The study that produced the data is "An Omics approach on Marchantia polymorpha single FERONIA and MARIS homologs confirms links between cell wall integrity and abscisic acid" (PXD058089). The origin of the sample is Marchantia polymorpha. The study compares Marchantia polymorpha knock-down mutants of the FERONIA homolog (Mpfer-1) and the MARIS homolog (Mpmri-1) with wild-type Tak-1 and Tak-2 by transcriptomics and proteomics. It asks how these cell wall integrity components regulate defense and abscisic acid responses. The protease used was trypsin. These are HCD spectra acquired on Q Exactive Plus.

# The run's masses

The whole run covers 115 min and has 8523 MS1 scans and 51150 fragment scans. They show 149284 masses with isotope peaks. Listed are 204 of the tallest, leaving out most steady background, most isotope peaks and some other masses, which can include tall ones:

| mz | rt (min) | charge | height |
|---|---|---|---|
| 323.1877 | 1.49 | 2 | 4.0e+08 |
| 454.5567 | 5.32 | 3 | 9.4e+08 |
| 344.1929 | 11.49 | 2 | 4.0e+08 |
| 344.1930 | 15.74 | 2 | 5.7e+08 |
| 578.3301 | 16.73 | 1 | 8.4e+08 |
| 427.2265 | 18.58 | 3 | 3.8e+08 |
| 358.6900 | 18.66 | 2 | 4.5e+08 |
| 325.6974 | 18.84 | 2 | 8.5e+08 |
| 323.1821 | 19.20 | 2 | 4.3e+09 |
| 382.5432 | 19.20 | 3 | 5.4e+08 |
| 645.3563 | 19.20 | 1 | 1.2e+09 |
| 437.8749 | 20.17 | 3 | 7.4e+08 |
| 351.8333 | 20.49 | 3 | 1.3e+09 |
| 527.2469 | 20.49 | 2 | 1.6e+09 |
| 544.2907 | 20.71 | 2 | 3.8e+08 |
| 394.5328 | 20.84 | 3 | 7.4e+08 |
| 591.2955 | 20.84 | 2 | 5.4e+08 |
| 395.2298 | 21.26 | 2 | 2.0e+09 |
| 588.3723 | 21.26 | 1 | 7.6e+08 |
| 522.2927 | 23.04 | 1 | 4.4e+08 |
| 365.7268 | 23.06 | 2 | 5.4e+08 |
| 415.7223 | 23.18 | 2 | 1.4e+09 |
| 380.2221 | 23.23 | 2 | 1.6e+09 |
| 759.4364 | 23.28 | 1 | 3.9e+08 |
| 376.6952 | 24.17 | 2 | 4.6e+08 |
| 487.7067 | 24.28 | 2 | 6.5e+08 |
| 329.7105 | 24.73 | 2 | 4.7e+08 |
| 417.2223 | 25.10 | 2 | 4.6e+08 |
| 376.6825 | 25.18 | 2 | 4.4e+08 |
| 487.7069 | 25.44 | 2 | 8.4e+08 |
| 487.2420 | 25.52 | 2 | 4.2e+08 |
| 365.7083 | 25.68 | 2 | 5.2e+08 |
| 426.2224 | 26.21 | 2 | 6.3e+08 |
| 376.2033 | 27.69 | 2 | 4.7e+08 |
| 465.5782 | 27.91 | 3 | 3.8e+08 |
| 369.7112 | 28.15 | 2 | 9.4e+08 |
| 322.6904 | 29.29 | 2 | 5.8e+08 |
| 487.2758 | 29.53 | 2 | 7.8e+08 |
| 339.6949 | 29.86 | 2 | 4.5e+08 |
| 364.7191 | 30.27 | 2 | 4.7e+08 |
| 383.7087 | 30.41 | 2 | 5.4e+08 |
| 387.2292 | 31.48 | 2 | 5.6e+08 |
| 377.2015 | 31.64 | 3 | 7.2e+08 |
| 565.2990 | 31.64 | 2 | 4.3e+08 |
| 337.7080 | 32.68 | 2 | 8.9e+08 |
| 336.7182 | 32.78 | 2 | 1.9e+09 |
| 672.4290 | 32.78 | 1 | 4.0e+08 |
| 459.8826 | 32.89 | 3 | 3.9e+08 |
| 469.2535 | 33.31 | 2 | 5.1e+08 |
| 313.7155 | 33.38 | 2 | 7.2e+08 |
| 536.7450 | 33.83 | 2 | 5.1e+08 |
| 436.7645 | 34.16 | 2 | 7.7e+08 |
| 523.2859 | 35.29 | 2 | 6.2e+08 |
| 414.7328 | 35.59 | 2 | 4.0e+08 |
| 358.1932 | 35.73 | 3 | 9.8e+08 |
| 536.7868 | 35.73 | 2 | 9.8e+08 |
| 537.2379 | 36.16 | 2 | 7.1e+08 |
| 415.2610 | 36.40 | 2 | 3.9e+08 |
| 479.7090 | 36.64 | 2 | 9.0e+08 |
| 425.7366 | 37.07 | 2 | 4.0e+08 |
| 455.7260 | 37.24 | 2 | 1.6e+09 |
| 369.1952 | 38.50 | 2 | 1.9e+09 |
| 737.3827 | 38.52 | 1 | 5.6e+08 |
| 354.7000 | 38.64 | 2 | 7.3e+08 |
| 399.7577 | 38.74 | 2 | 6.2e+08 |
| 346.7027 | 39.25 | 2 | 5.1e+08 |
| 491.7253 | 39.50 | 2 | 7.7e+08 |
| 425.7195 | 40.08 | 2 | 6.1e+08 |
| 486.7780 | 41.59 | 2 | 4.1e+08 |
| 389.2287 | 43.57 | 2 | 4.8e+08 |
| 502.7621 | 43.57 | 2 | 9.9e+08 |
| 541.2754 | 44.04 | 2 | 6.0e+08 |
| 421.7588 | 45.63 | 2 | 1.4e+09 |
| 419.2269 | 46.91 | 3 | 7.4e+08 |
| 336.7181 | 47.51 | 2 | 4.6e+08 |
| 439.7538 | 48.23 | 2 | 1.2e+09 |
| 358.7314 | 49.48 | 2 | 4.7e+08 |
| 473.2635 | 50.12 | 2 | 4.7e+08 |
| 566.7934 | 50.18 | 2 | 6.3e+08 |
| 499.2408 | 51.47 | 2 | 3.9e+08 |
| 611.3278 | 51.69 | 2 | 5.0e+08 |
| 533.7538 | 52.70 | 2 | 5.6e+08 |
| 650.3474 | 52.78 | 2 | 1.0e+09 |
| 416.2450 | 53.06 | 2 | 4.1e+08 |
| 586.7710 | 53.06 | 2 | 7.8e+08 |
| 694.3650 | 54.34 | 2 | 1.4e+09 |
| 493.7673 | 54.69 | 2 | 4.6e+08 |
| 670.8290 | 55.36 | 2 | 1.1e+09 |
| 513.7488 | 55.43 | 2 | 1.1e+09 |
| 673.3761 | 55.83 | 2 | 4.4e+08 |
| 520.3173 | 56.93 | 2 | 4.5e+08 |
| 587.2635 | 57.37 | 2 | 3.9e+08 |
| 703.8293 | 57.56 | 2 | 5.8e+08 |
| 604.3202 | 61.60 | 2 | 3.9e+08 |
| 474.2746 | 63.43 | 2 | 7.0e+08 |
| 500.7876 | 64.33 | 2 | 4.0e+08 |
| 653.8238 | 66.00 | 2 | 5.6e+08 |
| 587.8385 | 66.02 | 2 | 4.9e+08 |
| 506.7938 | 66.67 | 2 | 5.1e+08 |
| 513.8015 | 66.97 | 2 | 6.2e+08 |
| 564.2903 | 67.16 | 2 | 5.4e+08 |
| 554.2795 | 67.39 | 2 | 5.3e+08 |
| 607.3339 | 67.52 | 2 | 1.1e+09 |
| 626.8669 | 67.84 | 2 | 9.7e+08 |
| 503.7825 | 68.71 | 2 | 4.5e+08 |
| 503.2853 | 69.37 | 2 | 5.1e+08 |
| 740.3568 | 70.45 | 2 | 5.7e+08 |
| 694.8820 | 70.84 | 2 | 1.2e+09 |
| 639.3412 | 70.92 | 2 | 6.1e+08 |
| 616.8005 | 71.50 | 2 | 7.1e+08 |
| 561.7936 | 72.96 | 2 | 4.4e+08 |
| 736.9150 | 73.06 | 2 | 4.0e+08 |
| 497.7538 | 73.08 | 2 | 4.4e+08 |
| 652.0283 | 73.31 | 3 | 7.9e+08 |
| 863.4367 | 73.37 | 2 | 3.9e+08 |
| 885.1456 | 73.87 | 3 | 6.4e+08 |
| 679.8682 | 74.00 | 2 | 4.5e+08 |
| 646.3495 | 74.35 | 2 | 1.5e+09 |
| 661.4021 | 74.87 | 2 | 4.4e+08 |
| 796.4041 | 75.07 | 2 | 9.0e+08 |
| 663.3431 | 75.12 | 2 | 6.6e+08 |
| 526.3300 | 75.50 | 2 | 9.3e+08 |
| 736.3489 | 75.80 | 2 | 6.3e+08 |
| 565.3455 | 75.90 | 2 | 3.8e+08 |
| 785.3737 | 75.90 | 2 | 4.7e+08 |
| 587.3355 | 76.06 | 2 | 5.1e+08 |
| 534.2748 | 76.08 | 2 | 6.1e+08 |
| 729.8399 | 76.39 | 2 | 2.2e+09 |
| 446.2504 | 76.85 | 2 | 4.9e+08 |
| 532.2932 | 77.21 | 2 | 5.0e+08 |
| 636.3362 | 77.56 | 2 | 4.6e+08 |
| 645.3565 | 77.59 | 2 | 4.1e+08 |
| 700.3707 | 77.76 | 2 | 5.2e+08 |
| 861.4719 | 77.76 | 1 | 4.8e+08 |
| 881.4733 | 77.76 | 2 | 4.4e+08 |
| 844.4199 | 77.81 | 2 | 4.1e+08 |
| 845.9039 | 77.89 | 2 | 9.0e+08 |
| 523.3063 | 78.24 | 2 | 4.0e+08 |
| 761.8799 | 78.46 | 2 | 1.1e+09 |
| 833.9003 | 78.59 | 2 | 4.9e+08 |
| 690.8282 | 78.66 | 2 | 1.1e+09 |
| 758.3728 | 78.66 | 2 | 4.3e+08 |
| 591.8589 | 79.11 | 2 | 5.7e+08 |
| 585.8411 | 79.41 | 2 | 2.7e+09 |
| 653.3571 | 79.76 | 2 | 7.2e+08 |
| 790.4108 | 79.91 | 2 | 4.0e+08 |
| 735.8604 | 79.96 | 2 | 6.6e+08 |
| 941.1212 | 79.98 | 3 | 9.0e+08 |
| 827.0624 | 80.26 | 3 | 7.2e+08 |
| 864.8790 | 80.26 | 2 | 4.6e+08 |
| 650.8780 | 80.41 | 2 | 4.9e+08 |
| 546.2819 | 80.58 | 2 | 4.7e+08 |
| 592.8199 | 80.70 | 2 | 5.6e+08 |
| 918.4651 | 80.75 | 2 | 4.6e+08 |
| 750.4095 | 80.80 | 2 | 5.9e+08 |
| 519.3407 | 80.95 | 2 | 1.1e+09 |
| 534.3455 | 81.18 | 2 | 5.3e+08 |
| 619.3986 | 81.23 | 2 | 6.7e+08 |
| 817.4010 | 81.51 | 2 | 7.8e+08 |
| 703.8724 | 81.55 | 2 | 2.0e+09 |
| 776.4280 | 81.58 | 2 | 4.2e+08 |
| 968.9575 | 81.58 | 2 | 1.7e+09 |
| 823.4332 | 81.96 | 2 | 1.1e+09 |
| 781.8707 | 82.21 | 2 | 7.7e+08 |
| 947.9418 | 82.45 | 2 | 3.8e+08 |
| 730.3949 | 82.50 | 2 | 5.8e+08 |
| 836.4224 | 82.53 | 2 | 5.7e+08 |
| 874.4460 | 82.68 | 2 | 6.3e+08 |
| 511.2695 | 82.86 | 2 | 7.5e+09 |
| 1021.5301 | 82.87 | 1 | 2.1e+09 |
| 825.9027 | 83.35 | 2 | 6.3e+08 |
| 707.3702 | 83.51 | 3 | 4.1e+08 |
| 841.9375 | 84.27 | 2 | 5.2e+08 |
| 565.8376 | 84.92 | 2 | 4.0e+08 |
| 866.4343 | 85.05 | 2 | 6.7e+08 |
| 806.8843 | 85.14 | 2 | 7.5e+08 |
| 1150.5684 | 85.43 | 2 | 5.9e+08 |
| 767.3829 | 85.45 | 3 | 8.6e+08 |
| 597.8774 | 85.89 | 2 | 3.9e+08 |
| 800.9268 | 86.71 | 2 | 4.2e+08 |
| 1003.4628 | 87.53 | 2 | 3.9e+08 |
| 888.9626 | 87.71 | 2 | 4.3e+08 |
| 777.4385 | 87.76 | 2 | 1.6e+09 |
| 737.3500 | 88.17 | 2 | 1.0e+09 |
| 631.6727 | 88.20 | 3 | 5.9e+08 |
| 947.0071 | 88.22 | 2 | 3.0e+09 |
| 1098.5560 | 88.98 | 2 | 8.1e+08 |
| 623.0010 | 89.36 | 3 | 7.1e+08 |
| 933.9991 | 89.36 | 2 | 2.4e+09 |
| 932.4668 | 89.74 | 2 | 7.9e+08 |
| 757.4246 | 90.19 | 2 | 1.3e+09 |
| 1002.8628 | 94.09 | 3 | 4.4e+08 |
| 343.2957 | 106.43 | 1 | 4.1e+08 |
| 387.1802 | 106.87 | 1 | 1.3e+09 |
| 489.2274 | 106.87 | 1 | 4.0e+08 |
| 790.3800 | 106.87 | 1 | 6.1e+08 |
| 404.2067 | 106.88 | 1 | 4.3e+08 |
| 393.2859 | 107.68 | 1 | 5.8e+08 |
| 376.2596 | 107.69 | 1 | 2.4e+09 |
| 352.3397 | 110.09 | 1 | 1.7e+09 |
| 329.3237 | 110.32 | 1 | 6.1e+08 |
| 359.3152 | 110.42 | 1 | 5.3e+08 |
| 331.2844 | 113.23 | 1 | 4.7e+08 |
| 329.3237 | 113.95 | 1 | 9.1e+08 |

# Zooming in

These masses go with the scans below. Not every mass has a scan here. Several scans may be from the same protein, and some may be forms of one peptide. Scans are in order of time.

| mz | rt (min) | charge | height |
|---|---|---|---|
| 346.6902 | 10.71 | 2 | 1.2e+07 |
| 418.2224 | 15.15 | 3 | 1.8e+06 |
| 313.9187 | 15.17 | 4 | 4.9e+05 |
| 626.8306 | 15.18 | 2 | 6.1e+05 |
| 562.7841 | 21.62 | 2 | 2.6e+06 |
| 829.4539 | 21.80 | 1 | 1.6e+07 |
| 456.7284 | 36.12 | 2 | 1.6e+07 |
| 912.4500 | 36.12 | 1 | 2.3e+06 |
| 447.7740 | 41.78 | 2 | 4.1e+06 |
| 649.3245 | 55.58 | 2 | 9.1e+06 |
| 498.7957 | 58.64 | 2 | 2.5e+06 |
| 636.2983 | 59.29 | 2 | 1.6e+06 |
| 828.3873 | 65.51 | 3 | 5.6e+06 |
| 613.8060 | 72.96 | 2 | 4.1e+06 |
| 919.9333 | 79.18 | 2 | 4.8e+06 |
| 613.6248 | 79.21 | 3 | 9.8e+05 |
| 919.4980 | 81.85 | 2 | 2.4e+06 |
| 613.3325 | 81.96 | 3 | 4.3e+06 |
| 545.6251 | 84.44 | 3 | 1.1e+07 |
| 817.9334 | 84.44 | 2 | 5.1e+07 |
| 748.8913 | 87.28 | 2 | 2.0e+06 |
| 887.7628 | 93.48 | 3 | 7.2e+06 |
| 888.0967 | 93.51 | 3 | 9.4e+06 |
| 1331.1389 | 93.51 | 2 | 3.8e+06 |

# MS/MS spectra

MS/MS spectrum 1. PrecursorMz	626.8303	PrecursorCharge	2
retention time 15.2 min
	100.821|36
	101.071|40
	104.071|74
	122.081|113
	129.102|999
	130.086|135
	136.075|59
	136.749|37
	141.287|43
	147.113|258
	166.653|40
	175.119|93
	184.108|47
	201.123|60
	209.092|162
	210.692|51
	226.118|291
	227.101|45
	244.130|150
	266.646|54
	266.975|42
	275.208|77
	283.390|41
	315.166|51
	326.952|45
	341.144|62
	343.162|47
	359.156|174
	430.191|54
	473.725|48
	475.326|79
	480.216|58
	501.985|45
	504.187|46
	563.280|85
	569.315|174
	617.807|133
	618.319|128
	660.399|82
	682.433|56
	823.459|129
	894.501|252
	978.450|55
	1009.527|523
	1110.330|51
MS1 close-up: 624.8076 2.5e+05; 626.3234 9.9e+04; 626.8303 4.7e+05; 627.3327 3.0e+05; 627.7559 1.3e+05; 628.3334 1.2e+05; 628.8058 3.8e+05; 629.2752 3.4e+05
Fragment annotation: 129.102 is y1-H2O, 130.086 is y1-NH3, 136.075 is imm Y, 147.113 is y1, 201.123 is internal-SL, 226.118 is b2-H2O, 227.101 is b2-NH3, 244.130 is b2, 275.208 is y2, 315.166 is internal-KDA, 341.144 is b3-H2O, 359.156 is b3, 430.191 is b4, 475.326 is y4, 569.315 is y10 2+, 618.319 is prec-NH3 2+, 660.399 is y6, 823.459 is y7, 894.501 is y8, 978.450 is b9, 1009.527 is y9
Peptide call: DKDAYNASLKK
ID confidence: very strong
Also possible: nothing close

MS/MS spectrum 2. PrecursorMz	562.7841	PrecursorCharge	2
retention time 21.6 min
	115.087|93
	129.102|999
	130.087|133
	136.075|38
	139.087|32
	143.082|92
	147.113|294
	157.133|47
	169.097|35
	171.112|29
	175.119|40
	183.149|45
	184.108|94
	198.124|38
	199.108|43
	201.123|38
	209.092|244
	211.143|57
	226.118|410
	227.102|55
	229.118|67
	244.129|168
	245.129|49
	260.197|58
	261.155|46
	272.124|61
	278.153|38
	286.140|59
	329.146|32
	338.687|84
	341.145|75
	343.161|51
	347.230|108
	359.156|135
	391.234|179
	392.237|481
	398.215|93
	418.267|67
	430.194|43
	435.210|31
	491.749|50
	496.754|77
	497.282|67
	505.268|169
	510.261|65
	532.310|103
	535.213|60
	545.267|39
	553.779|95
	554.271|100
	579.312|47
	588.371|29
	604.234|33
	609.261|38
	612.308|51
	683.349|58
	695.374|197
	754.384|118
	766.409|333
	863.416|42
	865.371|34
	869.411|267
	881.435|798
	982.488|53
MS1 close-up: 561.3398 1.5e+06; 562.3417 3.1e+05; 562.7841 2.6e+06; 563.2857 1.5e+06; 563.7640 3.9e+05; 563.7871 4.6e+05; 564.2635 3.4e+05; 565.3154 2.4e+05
Relative to scan 1, this peptide measures about 128.09 Da lighter. Shared peaks include that scan's b2, b3, b4 and y1. Moved by the same mass: that scan's y4 to 347.230 (y3 here), y6 to 532.310 (y5 here), y7 to 695.374 (y6 here), y8 to 766.409 (y7 here), y9 to 881.435 (y8 here).
Fragment annotation: 129.102 is y1-H2O, 130.087 is y1-NH3, 136.075 is imm Y, 147.113 is y1, 201.123 is internal-SL, 226.118 is b2-H2O, 227.102 is b2-NH3, 244.129 is b2, 260.197 is y2, 341.145 is b3-H2O, 347.230 is y3, 359.156 is b3, 418.267 is y4, 430.194 is b4, 496.754 is y9-NH3 2+, 505.268 is y9 2+, 532.310 is y5, 553.779 is prec-H2O 2+, 554.271 is prec-NH3 2+, 695.374 is y6, 766.409 is y7, 865.371 is b8, 881.435 is y8
Peptide call: DKDAYNASLK
ID confidence: very strong
Also possible: nothing close

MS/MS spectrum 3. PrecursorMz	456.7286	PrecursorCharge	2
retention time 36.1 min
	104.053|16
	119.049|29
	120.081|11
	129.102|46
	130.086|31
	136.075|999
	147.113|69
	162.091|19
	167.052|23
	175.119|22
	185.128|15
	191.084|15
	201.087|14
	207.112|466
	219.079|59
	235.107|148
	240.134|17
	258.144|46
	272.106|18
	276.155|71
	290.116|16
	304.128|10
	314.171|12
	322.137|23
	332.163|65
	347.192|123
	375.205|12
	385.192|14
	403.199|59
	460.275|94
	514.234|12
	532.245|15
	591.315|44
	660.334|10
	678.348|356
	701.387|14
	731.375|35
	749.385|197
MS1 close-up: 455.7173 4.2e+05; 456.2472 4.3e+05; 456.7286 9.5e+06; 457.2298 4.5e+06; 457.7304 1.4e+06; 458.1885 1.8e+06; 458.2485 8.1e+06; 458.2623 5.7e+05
Fragment annotation: 104.053 is imm M, 129.102 is y1-H2O, 130.086 is y1-NH3, 136.075 is imm Y, 147.113 is y1, 185.128 is internal-LA, 191.084 is internal-SM-CO, 201.087 is internal-AE, 207.112 is a2, 219.079 is internal-SM, 235.107 is b2, 258.144 is y2-H2O, 272.106 is internal-ASM-H2O, 276.155 is y2, 290.116 is internal-ASM, 304.128 is b3-H2O, 314.171 is internal-LAE, 322.137 is b3, 332.163 is internal-SML, 347.192 is y3, 403.199 is internal-ASML, 460.275 is y4, 591.315 is y5, 660.334 is y6-H2O, 678.348 is y6, 731.375 is y7-H2O, 749.385 is y7
Peptide call: YASMLAEK
ID confidence: very strong
Also possible: nothing close

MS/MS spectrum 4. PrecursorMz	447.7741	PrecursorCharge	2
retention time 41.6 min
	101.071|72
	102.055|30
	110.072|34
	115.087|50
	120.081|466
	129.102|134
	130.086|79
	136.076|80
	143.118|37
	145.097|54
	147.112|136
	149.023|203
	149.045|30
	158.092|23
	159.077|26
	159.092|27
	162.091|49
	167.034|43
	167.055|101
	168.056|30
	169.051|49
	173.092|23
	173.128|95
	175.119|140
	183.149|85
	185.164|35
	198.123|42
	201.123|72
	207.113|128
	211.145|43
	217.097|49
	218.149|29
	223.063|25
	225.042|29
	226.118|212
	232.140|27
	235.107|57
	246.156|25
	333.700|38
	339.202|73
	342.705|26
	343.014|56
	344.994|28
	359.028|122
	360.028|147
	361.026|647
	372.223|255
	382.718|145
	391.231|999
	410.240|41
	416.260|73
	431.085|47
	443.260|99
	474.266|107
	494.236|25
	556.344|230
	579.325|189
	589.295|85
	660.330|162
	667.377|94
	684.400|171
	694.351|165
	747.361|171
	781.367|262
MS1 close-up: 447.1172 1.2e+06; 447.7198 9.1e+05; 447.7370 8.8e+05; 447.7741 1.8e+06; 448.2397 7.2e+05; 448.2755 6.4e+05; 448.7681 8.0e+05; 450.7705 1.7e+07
Fragment annotation: 101.071 is imm Q, 129.102 is y1-H2O, 130.086 is y1-NH3, 147.112 is y1, 183.149 is a2, 201.123 is y2-NH3, 211.145 is b2, 218.149 is y2, 226.118 is internal-APG, 339.202 is b3, 342.705 is y7 2+, 372.223 is y4, 382.718 is y8-NH3 2+, 391.231 is y8 2+, 410.240 is internal-PQLA, 443.260 is y5, 556.344 is y6, 667.377 is y7-NH3, 684.400 is y7
Peptide call: IPQLAPGAK
ID confidence: very strong
Also possible: nothing close

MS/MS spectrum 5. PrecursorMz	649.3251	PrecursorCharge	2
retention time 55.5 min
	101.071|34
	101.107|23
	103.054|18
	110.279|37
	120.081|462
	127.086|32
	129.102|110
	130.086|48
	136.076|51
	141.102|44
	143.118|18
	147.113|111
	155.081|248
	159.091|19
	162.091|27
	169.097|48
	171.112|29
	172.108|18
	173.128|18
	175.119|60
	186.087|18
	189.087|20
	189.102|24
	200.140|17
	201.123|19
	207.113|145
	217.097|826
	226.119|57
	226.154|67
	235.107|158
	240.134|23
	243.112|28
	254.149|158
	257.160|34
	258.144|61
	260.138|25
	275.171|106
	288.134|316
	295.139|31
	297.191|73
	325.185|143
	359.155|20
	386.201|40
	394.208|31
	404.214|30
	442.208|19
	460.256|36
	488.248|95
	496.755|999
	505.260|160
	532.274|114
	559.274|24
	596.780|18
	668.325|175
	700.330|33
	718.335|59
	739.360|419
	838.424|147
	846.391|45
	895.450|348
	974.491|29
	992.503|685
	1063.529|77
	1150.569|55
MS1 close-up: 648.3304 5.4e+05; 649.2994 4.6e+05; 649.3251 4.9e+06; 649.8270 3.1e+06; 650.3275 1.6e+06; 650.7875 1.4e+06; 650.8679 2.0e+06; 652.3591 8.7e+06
Fragment annotation: 101.071 is imm Q, 101.107 is imm K, 120.081 is imm F, 127.086 is internal-PG-CO, 129.102 is y1-H2O, 130.086 is y1-NH3, 136.076 is imm Y, 141.102 is internal-AP-CO, 143.118 is internal-VA-CO, 147.113 is y1, 155.081 is internal-PG, 169.097 is internal-AP, 171.112 is internal-VA, 207.113 is a2, 217.097 is b2-H2O, 226.119 is internal-APG, 235.107 is b2, 254.149 is internal-PGV, 257.160 is y2-H2O, 258.144 is y2-NH3, 275.171 is y2, 288.134 is b3-H2O, 325.185 is internal-APGV, 359.155 is internal-TEQ, 386.201 is y3-H2O, 404.214 is y3, 442.208 is b5-H2O, 488.248 is internal-PGVAY, 496.755 is y9 2+, 505.260 is y4, 532.274 is y10 2+, 668.325 is y5, 739.360 is y6, 838.424 is y7, 895.450 is y8, 974.491 is y9-H2O, 992.503 is y9, 1150.569 is y11
Peptide call: FSAPGVAYTEQK
ID confidence: very strong
Also possible: nothing close

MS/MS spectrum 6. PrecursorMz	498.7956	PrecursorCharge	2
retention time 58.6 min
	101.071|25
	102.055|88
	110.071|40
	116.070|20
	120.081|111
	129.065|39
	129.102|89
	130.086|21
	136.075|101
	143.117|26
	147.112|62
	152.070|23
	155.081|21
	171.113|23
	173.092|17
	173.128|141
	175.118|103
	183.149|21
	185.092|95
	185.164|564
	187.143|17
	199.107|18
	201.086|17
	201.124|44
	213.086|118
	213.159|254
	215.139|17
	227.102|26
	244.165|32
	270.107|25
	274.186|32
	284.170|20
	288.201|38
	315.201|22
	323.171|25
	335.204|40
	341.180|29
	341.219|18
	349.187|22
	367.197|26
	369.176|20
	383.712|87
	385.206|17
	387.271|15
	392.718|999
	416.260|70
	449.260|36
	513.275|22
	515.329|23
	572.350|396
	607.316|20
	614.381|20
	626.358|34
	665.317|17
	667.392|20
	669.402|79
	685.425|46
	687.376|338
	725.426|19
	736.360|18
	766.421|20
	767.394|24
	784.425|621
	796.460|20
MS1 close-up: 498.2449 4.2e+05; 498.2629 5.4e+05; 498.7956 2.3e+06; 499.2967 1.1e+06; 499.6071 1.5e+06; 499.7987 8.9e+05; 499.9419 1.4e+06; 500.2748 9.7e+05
Fragment annotation: 101.071 is imm Q, 175.118 is y1, 185.092 is internal-PD-CO, 185.164 is a2, 213.086 is internal-PD, 213.159 is b2, 270.107 is internal-PDG, 288.201 is y2, 341.219 is internal-VQL, 369.176 is internal-PDGV, 383.712 is y7-H2O 2+, 392.718 is y7 2+, 416.260 is y3, 449.260 is y8 2+, 515.329 is y4, 572.350 is y5, 687.376 is y6, 766.421 is y7-H2O, 784.425 is y7
Peptide call: VLPDGVQLR
ID confidence: very strong
Also possible: nothing close

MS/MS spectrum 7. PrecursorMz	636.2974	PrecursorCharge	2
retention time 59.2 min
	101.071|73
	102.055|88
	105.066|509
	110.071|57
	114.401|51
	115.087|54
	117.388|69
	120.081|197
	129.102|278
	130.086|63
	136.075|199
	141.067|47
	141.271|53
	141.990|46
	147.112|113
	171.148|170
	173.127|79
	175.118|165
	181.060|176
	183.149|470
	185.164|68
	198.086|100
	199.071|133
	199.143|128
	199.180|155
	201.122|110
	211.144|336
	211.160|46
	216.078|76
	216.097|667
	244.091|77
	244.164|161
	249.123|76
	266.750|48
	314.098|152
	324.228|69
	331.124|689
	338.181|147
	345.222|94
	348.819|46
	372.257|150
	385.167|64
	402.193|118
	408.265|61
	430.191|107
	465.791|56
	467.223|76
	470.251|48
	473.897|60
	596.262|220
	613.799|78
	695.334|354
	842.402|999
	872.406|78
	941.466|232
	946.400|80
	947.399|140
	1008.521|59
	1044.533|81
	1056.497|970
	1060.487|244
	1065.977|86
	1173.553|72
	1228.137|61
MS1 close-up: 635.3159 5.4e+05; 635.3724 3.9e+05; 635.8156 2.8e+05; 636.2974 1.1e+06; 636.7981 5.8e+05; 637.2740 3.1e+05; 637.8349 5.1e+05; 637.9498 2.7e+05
Fragment annotation: 101.071 is imm Q, 102.055 is imm E, 120.081 is imm F, 136.075 is imm Y, 175.118 is y1, 198.086 is b2-H2O, 199.071 is b2-NH3, 216.097 is b2, 244.091 is internal-QD, 314.098 is b3-NH3, 331.124 is b3, 338.181 is y2, 430.191 is b4, 467.223 is y3, 596.262 is y4, 695.334 is y5, 842.402 is y6, 941.466 is y7, 1056.497 is y8
Peptide call: SQDVFVEEYR
ID confidence: very strong
Also possible: nothing close

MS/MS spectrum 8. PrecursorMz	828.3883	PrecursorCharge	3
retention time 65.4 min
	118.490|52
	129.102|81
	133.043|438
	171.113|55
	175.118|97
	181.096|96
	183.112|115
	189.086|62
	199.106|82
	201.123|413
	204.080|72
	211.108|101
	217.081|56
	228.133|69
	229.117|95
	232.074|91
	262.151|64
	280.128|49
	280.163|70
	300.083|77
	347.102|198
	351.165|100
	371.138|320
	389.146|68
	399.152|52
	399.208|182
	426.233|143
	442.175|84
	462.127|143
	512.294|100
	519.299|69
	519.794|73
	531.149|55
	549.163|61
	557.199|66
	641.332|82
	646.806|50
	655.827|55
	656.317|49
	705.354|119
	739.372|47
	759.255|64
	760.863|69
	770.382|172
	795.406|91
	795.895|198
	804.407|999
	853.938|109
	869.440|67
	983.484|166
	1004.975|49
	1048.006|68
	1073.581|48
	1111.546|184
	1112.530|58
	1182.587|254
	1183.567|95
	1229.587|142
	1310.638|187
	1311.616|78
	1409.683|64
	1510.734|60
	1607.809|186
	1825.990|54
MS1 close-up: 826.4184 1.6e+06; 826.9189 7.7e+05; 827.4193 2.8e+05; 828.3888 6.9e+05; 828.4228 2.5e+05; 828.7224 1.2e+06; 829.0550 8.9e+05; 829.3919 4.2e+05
Fragment annotation: 133.043 is imm C(cam), 171.113 is internal-PT-CO, 175.118 is y1, 181.096 is internal-PT-H2O, 199.106 is internal-PT, 201.123 is a2, 204.080 is internal-C(cam)A-CO, 211.108 is b2-H2O, 228.133 is internal-VQ, 229.117 is b2, 232.074 is internal-C(cam)A, 262.151 is y2, 347.102 is internal-C(cam)AD, 371.138 is b3-H2O, 389.146 is b3, 399.208 is y3, 426.233 is internal-PTVQ, 442.175 is b4-H2O, 462.127 is internal-C(cam)ADD, 512.294 is y4, 557.199 is b5-H2O, 641.332 is y5, 655.827 is y11 2+, 705.354 is y12 2+, 759.255 is b7-H2O, 770.382 is y6, 795.406 is y14-H2O 2+, 795.895 is y14-NH3 2+, 804.407 is y14 2+, 853.938 is y15 2+, 869.440 is y7, 983.484 is y8, 1048.006 is y19 2+, 1111.546 is y9, 1182.587 is y10, 1310.638 is y11, 1510.734 is y13, 1607.809 is y14
Peptide call: EVC(cam)ADDSVPTVQAQNVEELHSR
ID confidence: very strong
Also possible: nothing close

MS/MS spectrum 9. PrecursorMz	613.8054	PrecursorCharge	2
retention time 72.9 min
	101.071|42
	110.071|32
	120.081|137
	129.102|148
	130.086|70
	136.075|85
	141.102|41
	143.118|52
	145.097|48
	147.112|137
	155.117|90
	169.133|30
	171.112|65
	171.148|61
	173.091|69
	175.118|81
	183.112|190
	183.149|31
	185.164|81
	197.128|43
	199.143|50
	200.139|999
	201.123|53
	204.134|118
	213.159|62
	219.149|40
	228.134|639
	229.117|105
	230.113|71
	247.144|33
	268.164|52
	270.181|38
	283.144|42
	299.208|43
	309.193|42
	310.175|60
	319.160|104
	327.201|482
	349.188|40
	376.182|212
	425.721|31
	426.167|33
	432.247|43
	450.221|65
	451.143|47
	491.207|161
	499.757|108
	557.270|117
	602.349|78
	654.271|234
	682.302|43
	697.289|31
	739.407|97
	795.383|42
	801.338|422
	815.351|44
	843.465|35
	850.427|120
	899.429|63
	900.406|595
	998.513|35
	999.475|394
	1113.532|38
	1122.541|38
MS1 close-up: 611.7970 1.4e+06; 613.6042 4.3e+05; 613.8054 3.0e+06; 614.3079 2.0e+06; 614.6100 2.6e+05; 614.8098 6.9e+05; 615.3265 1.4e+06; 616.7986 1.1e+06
Fragment annotation: 120.081 is imm F, 129.102 is y1-H2O, 130.086 is y1-NH3, 136.075 is imm Y, 147.112 is y1, 171.148 is internal-VV-CO, 185.164 is internal-LV-CO, 199.143 is internal-VV, 200.139 is a2, 204.134 is y2, 213.159 is internal-LV, 219.149 is internal-VF-CO, 228.134 is b2, 247.144 is internal-VF, 299.208 is a3, 309.193 is b3-H2O, 310.175 is b3-NH3, 319.160 is y3, 327.201 is b3, 376.182 is y4, 426.167 is internal-FYD, 451.143 is internal-YDGD, 491.207 is y5, 654.271 is y6, 801.338 is y7, 900.406 is y8, 999.475 is y9
Peptide call: NLVVFYDGDGK
ID confidence: very strong
Also possible: nothing close

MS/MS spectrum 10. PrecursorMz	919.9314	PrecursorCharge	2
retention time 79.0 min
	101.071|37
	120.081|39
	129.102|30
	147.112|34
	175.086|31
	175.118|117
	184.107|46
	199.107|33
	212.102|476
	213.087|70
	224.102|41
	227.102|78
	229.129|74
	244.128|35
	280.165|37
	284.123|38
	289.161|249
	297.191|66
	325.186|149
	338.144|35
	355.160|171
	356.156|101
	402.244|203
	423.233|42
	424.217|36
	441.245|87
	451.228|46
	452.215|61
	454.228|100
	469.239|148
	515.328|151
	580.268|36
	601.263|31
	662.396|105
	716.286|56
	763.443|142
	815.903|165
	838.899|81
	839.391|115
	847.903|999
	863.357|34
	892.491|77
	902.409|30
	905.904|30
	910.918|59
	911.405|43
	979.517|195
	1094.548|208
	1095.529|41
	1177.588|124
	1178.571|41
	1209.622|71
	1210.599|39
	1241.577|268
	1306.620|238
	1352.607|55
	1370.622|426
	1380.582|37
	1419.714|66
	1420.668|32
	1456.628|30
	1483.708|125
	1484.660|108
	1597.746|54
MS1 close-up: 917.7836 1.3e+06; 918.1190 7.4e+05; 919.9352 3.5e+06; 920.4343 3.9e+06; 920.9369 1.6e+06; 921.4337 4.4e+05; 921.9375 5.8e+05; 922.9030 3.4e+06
Fragment annotation: 120.081 is imm F, 175.118 is y1, 184.107 is internal-PN-CO, 212.102 is internal-PN, 224.102 is b3-H2O, 289.161 is y2, 325.186 is internal-PNI, 338.144 is b4-H2O, 356.156 is b4, 402.244 is y3, 441.245 is a5, 451.228 is b5-H2O, 452.215 is b5-NH3, 454.228 is internal-PNIE, 469.239 is b5, 515.328 is y4, 580.268 is b6-H2O, 601.263 is internal-PNIEM(ox), 662.396 is y5, 716.286 is internal-PNIEM(ox)D, 763.443 is y6, 815.903 is y14-CH4SO 2+, 838.899 is y14-H2O 2+, 839.391 is y14-NH3 2+, 847.903 is y14 2+, 892.491 is y7, 910.918 is prec-H2O 2+, 979.517 is y8, 1094.548 is y9, 1177.588 is y10-CH4SO, 1241.577 is y10, 1306.620 is y11-CH4SO, 1352.607 is y11-H2O, 1370.622 is y11, 1419.714 is y12-CH4SO, 1483.708 is y12, 1597.746 is y13
Peptide call: GSPNIEM(ox)DSETFLINR
ID confidence: very strong
Also possible: nothing close

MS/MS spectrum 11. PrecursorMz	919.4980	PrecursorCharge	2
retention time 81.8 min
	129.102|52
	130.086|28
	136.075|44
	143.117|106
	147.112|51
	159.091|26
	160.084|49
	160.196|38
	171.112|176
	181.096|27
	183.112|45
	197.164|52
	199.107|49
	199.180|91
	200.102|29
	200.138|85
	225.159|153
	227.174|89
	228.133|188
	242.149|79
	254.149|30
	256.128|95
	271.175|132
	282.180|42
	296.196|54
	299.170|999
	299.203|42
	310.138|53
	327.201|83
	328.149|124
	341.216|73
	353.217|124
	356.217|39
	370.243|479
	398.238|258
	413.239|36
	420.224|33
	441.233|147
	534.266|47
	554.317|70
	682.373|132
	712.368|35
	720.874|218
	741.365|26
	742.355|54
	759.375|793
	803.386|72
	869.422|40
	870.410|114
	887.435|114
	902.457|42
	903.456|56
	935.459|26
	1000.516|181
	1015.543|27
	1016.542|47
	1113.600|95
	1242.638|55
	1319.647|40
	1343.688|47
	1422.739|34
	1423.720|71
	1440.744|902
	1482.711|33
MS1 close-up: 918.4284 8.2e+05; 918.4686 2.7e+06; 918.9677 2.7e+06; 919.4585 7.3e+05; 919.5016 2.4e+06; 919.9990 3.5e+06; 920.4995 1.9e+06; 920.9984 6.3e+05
Fragment annotation: 129.102 is y1-H2O, 130.086 is y1-NH3, 143.117 is a2, 147.112 is y1, 159.091 is imm W, 171.112 is b2, 181.096 is internal-PT-H2O, 199.107 is internal-PT, 228.133 is internal-VAG, 242.149 is b3, 254.149 is internal-GVP, 271.175 is a4, 299.170 is b4, 310.138 is internal-PTE-H2O, 327.201 is internal-VAGV, 328.149 is internal-PTE, 370.243 is a5, 398.238 is b5, 420.224 is y3, 441.233 is internal-PTEI, 534.266 is y4, 554.317 is internal-PTEIL, 682.373 is internal-PTEILQ, 712.368 is y12-NH3 2+, 720.874 is y12 2+, 741.365 is y6-H2O, 742.355 is y6-NH3, 759.375 is y6, 869.422 is y7-H2O, 870.410 is y7-NH3, 887.435 is y7, 1000.516 is y8, 1113.600 is y9, 1242.638 is y10, 1343.688 is y11, 1422.739 is y12-H2O, 1423.720 is y12-NH3, 1440.744 is y12
Peptide call: AVAGVPTEILQPQNSWK
ID confidence: very strong
Also possible: nothing close
Probable second peptide in the scan: LLEYGNMLVAEQDNVK, charge 2, m/z 918.47; its peaks: 227.174 is b2, 356.217 is b3, 803.386 is y7, 902.457 is y8, 1015.543 is y9

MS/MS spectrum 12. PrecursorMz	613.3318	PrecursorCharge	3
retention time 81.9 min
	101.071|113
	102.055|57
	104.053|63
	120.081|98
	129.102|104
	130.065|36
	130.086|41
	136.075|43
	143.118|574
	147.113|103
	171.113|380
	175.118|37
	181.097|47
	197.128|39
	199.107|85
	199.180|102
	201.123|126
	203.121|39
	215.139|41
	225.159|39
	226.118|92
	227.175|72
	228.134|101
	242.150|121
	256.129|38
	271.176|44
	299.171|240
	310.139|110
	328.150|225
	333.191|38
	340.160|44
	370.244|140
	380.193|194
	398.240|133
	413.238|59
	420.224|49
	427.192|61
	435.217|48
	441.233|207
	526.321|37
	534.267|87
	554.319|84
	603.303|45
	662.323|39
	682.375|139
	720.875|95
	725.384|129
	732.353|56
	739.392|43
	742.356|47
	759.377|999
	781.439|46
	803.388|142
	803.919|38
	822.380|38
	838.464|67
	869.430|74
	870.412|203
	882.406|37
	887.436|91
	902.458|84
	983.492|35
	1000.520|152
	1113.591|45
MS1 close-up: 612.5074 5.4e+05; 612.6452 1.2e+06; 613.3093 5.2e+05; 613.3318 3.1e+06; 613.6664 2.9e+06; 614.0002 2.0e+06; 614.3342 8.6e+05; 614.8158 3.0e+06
The same neutral mass as scan 11, at another charge and at about the same time. Recurring here: scan 11's b5, y1, y3, y4, y6, y7, y8 and y12 2+.
Fragment annotation: 101.071 is imm Q, 102.055 is imm E, 129.102 is y1-H2O, 130.086 is y1-NH3, 143.118 is a2, 147.113 is y1, 171.113 is b2, 181.097 is internal-PT-H2O, 197.128 is internal-VP, 199.107 is internal-PT, 199.180 is internal-IL-CO, 226.118 is internal-QP, 227.175 is internal-IL, 228.134 is internal-VAG, 242.150 is b3, 271.176 is a4, 299.171 is b4, 310.139 is internal-PTE-H2O, 328.150 is internal-PTE, 333.191 is y2, 340.160 is internal-PQN, 370.244 is a5, 380.193 is y6 2+, 398.240 is b5, 420.224 is y3, 427.192 is internal-PQNS, 435.217 is y7-H2O 2+, 441.233 is internal-PTEI, 534.267 is y4, 554.319 is internal-PTEIL, 662.323 is y5, 682.375 is internal-PTEILQ, 720.875 is y12 2+, 725.384 is b8, 742.356 is y6-NH3, 759.377 is y6, 838.464 is b9, 869.430 is y7-H2O, 870.412 is y7-NH3, 887.436 is y7, 983.492 is y8-NH3, 1000.520 is y8
Peptide call: AVAGVPTEILQPQNSWK
ID confidence: very strong
Also possible: nothing close

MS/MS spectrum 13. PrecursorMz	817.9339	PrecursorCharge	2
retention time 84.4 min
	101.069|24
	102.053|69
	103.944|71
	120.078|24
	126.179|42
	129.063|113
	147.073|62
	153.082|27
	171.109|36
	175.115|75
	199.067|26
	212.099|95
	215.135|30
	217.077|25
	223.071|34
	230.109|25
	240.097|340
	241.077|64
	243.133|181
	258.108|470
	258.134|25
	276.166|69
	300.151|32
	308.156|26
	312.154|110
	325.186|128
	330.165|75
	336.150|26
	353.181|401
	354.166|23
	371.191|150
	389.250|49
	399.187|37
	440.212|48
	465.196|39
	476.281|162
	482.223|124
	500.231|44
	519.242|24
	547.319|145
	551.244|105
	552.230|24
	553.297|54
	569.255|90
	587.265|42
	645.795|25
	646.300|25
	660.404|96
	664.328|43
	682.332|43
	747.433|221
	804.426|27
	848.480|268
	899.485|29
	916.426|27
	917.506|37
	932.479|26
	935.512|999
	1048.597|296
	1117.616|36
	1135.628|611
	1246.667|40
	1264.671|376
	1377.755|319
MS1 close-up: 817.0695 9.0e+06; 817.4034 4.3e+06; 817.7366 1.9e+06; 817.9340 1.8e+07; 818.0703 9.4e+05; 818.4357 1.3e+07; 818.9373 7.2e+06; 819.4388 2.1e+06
Fragment annotation: 240.097 is b2-H2O, 243.133 is internal-LE, 258.108 is b2, 276.166 is y2, 312.154 is internal-LES-H2O, 330.165 is internal-LES, 353.181 is b3-H2O, 354.166 is b3-NH3, 371.191 is b3, 389.250 is y3, 476.281 is y4, 482.223 is b4-H2O, 500.231 is b4, 547.319 is y5, 569.255 is b5-H2O, 587.265 is b5, 660.404 is y6, 682.332 is b6-H2O, 747.433 is y7, 848.480 is y8, 917.506 is y9-H2O, 935.512 is y9, 1048.597 is y10, 1117.616 is y11-H2O, 1135.628 is y11, 1246.667 is y12-H2O, 1264.671 is y12, 1377.755 is y13
Peptide call: EQLESISTSLASLTR
ID confidence: very strong
Also possible: nothing close

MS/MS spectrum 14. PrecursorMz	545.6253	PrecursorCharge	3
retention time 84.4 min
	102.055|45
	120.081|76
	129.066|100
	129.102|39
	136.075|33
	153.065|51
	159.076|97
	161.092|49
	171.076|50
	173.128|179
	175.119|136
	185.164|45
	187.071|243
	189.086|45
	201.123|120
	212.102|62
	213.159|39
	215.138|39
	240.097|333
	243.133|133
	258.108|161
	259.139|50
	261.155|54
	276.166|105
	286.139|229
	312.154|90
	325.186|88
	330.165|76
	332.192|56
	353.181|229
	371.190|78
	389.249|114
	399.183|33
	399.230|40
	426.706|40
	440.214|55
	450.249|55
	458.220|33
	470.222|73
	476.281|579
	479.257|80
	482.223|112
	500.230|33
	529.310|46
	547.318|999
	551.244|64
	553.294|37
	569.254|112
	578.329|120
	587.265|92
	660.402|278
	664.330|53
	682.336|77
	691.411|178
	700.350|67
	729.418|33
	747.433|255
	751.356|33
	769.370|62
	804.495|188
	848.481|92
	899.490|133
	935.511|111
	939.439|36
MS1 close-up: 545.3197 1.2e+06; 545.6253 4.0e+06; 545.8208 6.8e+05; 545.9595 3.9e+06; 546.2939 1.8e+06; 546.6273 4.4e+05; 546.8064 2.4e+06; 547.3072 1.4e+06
Same neutral mass as scan 13, at another charge and at about the same time. Recurring here: that scan's y2, y3, y4, y5, y6, y7, y8 and y9.
Fragment annotation: 102.055 is a1, 159.076 is internal-AS, 161.092 is internal-ST-CO, 171.076 is internal-ST-H2O, 173.128 is internal-SI-CO, 175.119 is y1, 189.086 is internal-ST, 201.123 is internal-SI, 215.138 is internal-LT, 240.097 is b2-H2O, 243.133 is internal-LE, 258.108 is b2, 259.139 is y2-NH3, 276.166 is y2, 312.154 is internal-LES-H2O, 330.165 is internal-LES, 353.181 is b3-H2O, 371.190 is b3, 389.249 is y3, 458.220 is internal-QLES, 476.281 is y4, 482.223 is b4-H2O, 500.230 is b4, 529.310 is y5-H2O, 547.318 is y5, 569.254 is b5-H2O, 587.265 is b5, 660.402 is y6, 682.336 is b6-H2O, 700.350 is b6, 729.418 is y7-H2O, 747.433 is y7, 769.370 is b7-H2O, 848.481 is y8, 935.511 is y9
Peptide call: EQLESISTSLASLTR
ID confidence: very strong
Also possible: nothing close
Probable second peptide in the scan: DAVLLVFANK, charge 2, m/z 545.32; its peaks: 187.071 is b2, 261.155 is y2, 286.139 is b3, 332.192 is y3, 479.257 is y4, 578.329 is y5, 691.411 is y6, 804.495 is y7

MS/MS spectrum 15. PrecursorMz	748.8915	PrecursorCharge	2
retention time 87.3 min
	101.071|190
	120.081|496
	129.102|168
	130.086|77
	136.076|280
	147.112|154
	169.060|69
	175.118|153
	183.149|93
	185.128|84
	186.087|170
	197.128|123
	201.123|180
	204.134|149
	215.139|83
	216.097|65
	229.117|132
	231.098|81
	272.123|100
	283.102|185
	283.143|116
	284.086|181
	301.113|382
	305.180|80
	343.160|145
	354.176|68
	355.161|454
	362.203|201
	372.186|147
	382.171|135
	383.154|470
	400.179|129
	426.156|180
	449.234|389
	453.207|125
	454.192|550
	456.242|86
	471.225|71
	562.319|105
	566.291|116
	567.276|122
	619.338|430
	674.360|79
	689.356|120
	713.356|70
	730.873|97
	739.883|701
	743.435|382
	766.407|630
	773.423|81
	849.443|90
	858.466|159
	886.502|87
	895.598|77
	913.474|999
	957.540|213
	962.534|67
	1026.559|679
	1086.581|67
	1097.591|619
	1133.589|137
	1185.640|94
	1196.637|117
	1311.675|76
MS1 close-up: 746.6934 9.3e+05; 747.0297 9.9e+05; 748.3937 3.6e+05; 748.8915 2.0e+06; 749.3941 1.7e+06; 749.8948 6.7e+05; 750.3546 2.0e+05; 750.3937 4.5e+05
Fragment annotation: 101.071 is a1, 120.081 is imm F, 129.102 is y1-H2O, 130.086 is y1-NH3, 147.112 is y1, 169.060 is b2-NH3, 185.128 is internal-AL, 186.087 is b2, 201.123 is internal-LS, 204.134 is y2, 216.097 is internal-GTG, 272.123 is internal-GDV, 283.102 is b3-H2O, 284.086 is b3-NH3, 301.113 is b3, 305.180 is y3, 343.160 is internal-GDVA, 362.203 is y4, 372.186 is a4, 382.171 is b4-H2O, 383.154 is b4-NH3, 400.179 is b4, 449.234 is y5, 453.207 is b5-H2O, 454.192 is b5-NH3, 471.225 is b5, 562.319 is y6, 566.291 is b6-H2O, 567.276 is b6-NH3, 619.338 is y7, 713.356 is b7-H2O, 739.883 is prec-H2O 2+, 766.407 is y8, 913.474 is y9, 1026.559 is y10, 1097.591 is y11, 1311.675 is y13
Peptide call: QGDVALFFGLSGTGK
ID confidence: very strong
Also possible: nothing close

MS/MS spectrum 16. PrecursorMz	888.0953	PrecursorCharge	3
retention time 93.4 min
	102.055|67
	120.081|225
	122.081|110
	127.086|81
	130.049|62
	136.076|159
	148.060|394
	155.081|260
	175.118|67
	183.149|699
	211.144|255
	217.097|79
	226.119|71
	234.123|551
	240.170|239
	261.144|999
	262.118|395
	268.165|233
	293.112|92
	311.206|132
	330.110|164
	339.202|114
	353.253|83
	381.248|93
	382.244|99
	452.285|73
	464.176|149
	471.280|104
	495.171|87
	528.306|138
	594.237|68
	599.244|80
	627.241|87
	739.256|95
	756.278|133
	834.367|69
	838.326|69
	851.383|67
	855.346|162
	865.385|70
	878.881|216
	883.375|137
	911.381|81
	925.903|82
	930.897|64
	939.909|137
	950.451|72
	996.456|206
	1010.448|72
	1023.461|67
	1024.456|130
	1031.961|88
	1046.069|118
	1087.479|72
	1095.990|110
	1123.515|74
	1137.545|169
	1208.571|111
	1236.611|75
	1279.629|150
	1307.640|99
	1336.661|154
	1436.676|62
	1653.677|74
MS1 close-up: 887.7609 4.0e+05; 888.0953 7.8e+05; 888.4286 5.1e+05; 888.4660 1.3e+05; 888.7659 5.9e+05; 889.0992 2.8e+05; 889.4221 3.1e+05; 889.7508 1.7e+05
Fragment annotation: 102.055 is imm E, 120.081 is imm F, 127.086 is internal-GP-CO, 130.049 is y1-H2O, 136.076 is imm Y, 148.060 is y1, 155.081 is internal-GP, 183.149 is internal-PI-CO, 211.144 is internal-PI, 226.119 is internal-AGP, 234.123 is a2, 261.144 is y2, 262.118 is b2, 268.165 is internal-GPI, 293.112 is internal-YE, 339.202 is internal-AGPI, 381.248 is internal-GPII, 464.176 is b4, 471.280 is y4, 495.171 is internal-SDYE, 528.306 is y5, 599.244 is a5, 627.241 is b5, 739.256 is b6-NH3, 756.278 is b6, 838.326 is b7-NH3, 855.346 is b7, 883.375 is b16 2+, 930.897 is b17-H2O 2+, 939.909 is b17 2+, 996.456 is b18 2+, 1023.461 is b19-NH3 2+, 1031.961 is b19 2+, 1087.479 is b21-NH3 2+, 1095.990 is b21 2+
Peptide call: NFSDYEVGGDSNLTHEILAAGPIIE via the M+1 peak
ID confidence: very strong
Also possible: nothing close

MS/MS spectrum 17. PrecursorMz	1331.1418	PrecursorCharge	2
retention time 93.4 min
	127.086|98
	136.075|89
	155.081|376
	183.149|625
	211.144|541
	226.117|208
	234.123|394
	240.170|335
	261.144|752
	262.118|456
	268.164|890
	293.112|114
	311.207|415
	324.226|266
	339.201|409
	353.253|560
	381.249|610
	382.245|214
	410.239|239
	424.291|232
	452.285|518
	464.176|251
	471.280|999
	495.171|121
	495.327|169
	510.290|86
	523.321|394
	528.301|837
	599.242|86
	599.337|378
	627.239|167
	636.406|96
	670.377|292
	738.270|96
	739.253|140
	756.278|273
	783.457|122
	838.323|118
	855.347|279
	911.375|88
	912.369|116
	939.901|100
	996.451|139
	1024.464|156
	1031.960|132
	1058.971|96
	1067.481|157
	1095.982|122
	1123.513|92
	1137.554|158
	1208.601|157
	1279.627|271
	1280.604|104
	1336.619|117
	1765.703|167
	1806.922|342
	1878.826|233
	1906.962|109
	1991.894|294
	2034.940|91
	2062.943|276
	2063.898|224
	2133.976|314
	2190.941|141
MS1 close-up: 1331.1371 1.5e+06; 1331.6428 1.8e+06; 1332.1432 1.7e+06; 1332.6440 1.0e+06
Fragment annotation: 127.086 is internal-GP-CO, 136.075 is imm Y, 155.081 is internal-GP, 183.149 is internal-PI-CO, 211.144 is internal-PI, 226.117 is internal-AGP, 234.123 is a2, 261.144 is y2, 262.118 is b2, 268.164 is internal-GPI, 293.112 is internal-YE, 324.226 is internal-PII, 339.201 is internal-AGPI, 381.249 is internal-GPII, 464.176 is b4, 471.280 is y4, 495.171 is internal-SDYE, 510.290 is y5-H2O, 528.301 is y5, 599.242 is a5, 599.337 is y6, 627.239 is b5, 670.377 is y7, 738.270 is b6-H2O, 739.253 is b6-NH3, 756.278 is b6, 783.457 is y8, 838.323 is b7-NH3, 855.347 is b7, 912.369 is b8, 939.901 is b17 2+, 996.451 is b18 2+, 1031.960 is b19 2+, 1058.971 is b20-NH3 2+, 1067.481 is b20 2+, 1095.982 is b21 2+, 1765.703 is b16, 1806.922 is y18, 1878.826 is b17, 1991.894 is b18, 2034.940 is a19, 2062.943 is b19, 2133.976 is b20
Peptide call: NFSDYEVGGDSNLTHEILAAGPIIE
ID confidence: very strong
Also possible: nothing close

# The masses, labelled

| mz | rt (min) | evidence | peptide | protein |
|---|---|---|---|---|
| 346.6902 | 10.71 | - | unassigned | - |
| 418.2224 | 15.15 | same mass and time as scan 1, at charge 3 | DKDAYNASLKK | phosphoenolpyruvate carboxykinase (ATP) (A0A176W4S7) |
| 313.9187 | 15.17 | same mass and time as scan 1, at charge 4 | DKDAYNASLKK | phosphoenolpyruvate carboxykinase (ATP) (A0A176W4S7) |
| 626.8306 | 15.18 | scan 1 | DKDAYNASLKK | phosphoenolpyruvate carboxykinase (ATP) (A0A176W4S7) |
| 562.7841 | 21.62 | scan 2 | DKDAYNASLK | phosphoenolpyruvate carboxykinase (ATP) (A0A176W4S7) |
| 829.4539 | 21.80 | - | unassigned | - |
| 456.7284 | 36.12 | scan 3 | YASMLAEK | phosphoenolpyruvate carboxykinase (ATP) (A0A176W4S7) |
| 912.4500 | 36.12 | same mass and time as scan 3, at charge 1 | YASMLAEK | phosphoenolpyruvate carboxykinase (ATP) (A0A176W4S7) |
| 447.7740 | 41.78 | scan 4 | IPQLAPGAK | Rieske domain-containing protein (A0A176WP47) |
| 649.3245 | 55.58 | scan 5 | FSAPGVAYTEQK | Rieske domain-containing protein (A0A176WP47) |
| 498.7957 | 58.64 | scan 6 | VLPDGVQLR | Rieske domain-containing protein (A0A176WP47) |
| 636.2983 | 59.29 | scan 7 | SQDVFVEEYR | Rieske domain-containing protein (A0A176WP47) |
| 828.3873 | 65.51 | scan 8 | EVC(cam)ADDSVPTVQAQNVEELHSR | phosphoenolpyruvate carboxykinase (ATP) (A0A176W4S7) |
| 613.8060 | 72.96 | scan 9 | NLVVFYDGDGK | Rieske domain-containing protein (A0A176WP47) |
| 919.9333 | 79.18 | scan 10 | GSPNIEM(ox)DSETFLINR | phosphoenolpyruvate carboxykinase (ATP) (A0A176W4S7) |
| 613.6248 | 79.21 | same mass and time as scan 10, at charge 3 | GSPNIEM(ox)DSETFLINR | phosphoenolpyruvate carboxykinase (ATP) (A0A176W4S7) |
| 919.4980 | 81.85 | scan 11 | AVAGVPTEILQPQNSWK | phosphoenolpyruvate carboxykinase (ATP) (A0A176W4S7) |
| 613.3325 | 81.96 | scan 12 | AVAGVPTEILQPQNSWK | phosphoenolpyruvate carboxykinase (ATP) (A0A176W4S7) |
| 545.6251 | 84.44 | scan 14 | EQLESISTSLASLTR | phosphoenolpyruvate carboxykinase (ATP) (A0A176W4S7) |
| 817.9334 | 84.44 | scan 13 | EQLESISTSLASLTR | phosphoenolpyruvate carboxykinase (ATP) (A0A176W4S7) |
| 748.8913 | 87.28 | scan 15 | QGDVALFFGLSGTGK | phosphoenolpyruvate carboxykinase (ATP) (A0A176W4S7) |
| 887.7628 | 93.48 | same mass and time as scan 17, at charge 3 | NFSDYEVGGDSNLTHEILAAGPIIE | phosphoenolpyruvate carboxykinase (ATP) (A0A176W4S7) |
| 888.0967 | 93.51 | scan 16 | NFSDYEVGGDSNLTHEILAAGPIIE via the M+1 peak | phosphoenolpyruvate carboxykinase (ATP) (A0A176W4S7) |
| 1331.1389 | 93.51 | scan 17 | NFSDYEVGGDSNLTHEILAAGPIIE | phosphoenolpyruvate carboxykinase (ATP) (A0A176W4S7) |

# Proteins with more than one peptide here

- Scans 1, 2, 3, 8, 10, 11, 12, 13, 14, 15, 16 and 17: 9 peptides of phosphoenolpyruvate carboxykinase (ATP) (AXG93_2351s1120, A0A176W4S7). These scans cover residues 206-227, 258-272, 379-394, 529-543, 774-781, 842-869 and 880-904 of its 904 residues.
- Scans 4, 5, 6, 7 and 9: 5 peptides of Rieske domain-containing protein (AXG93_1333s1100, A0A176WP47). These scans cover residues 148-158, 201-209, 330-341, 343-351 and 432-441 of its 582 residues.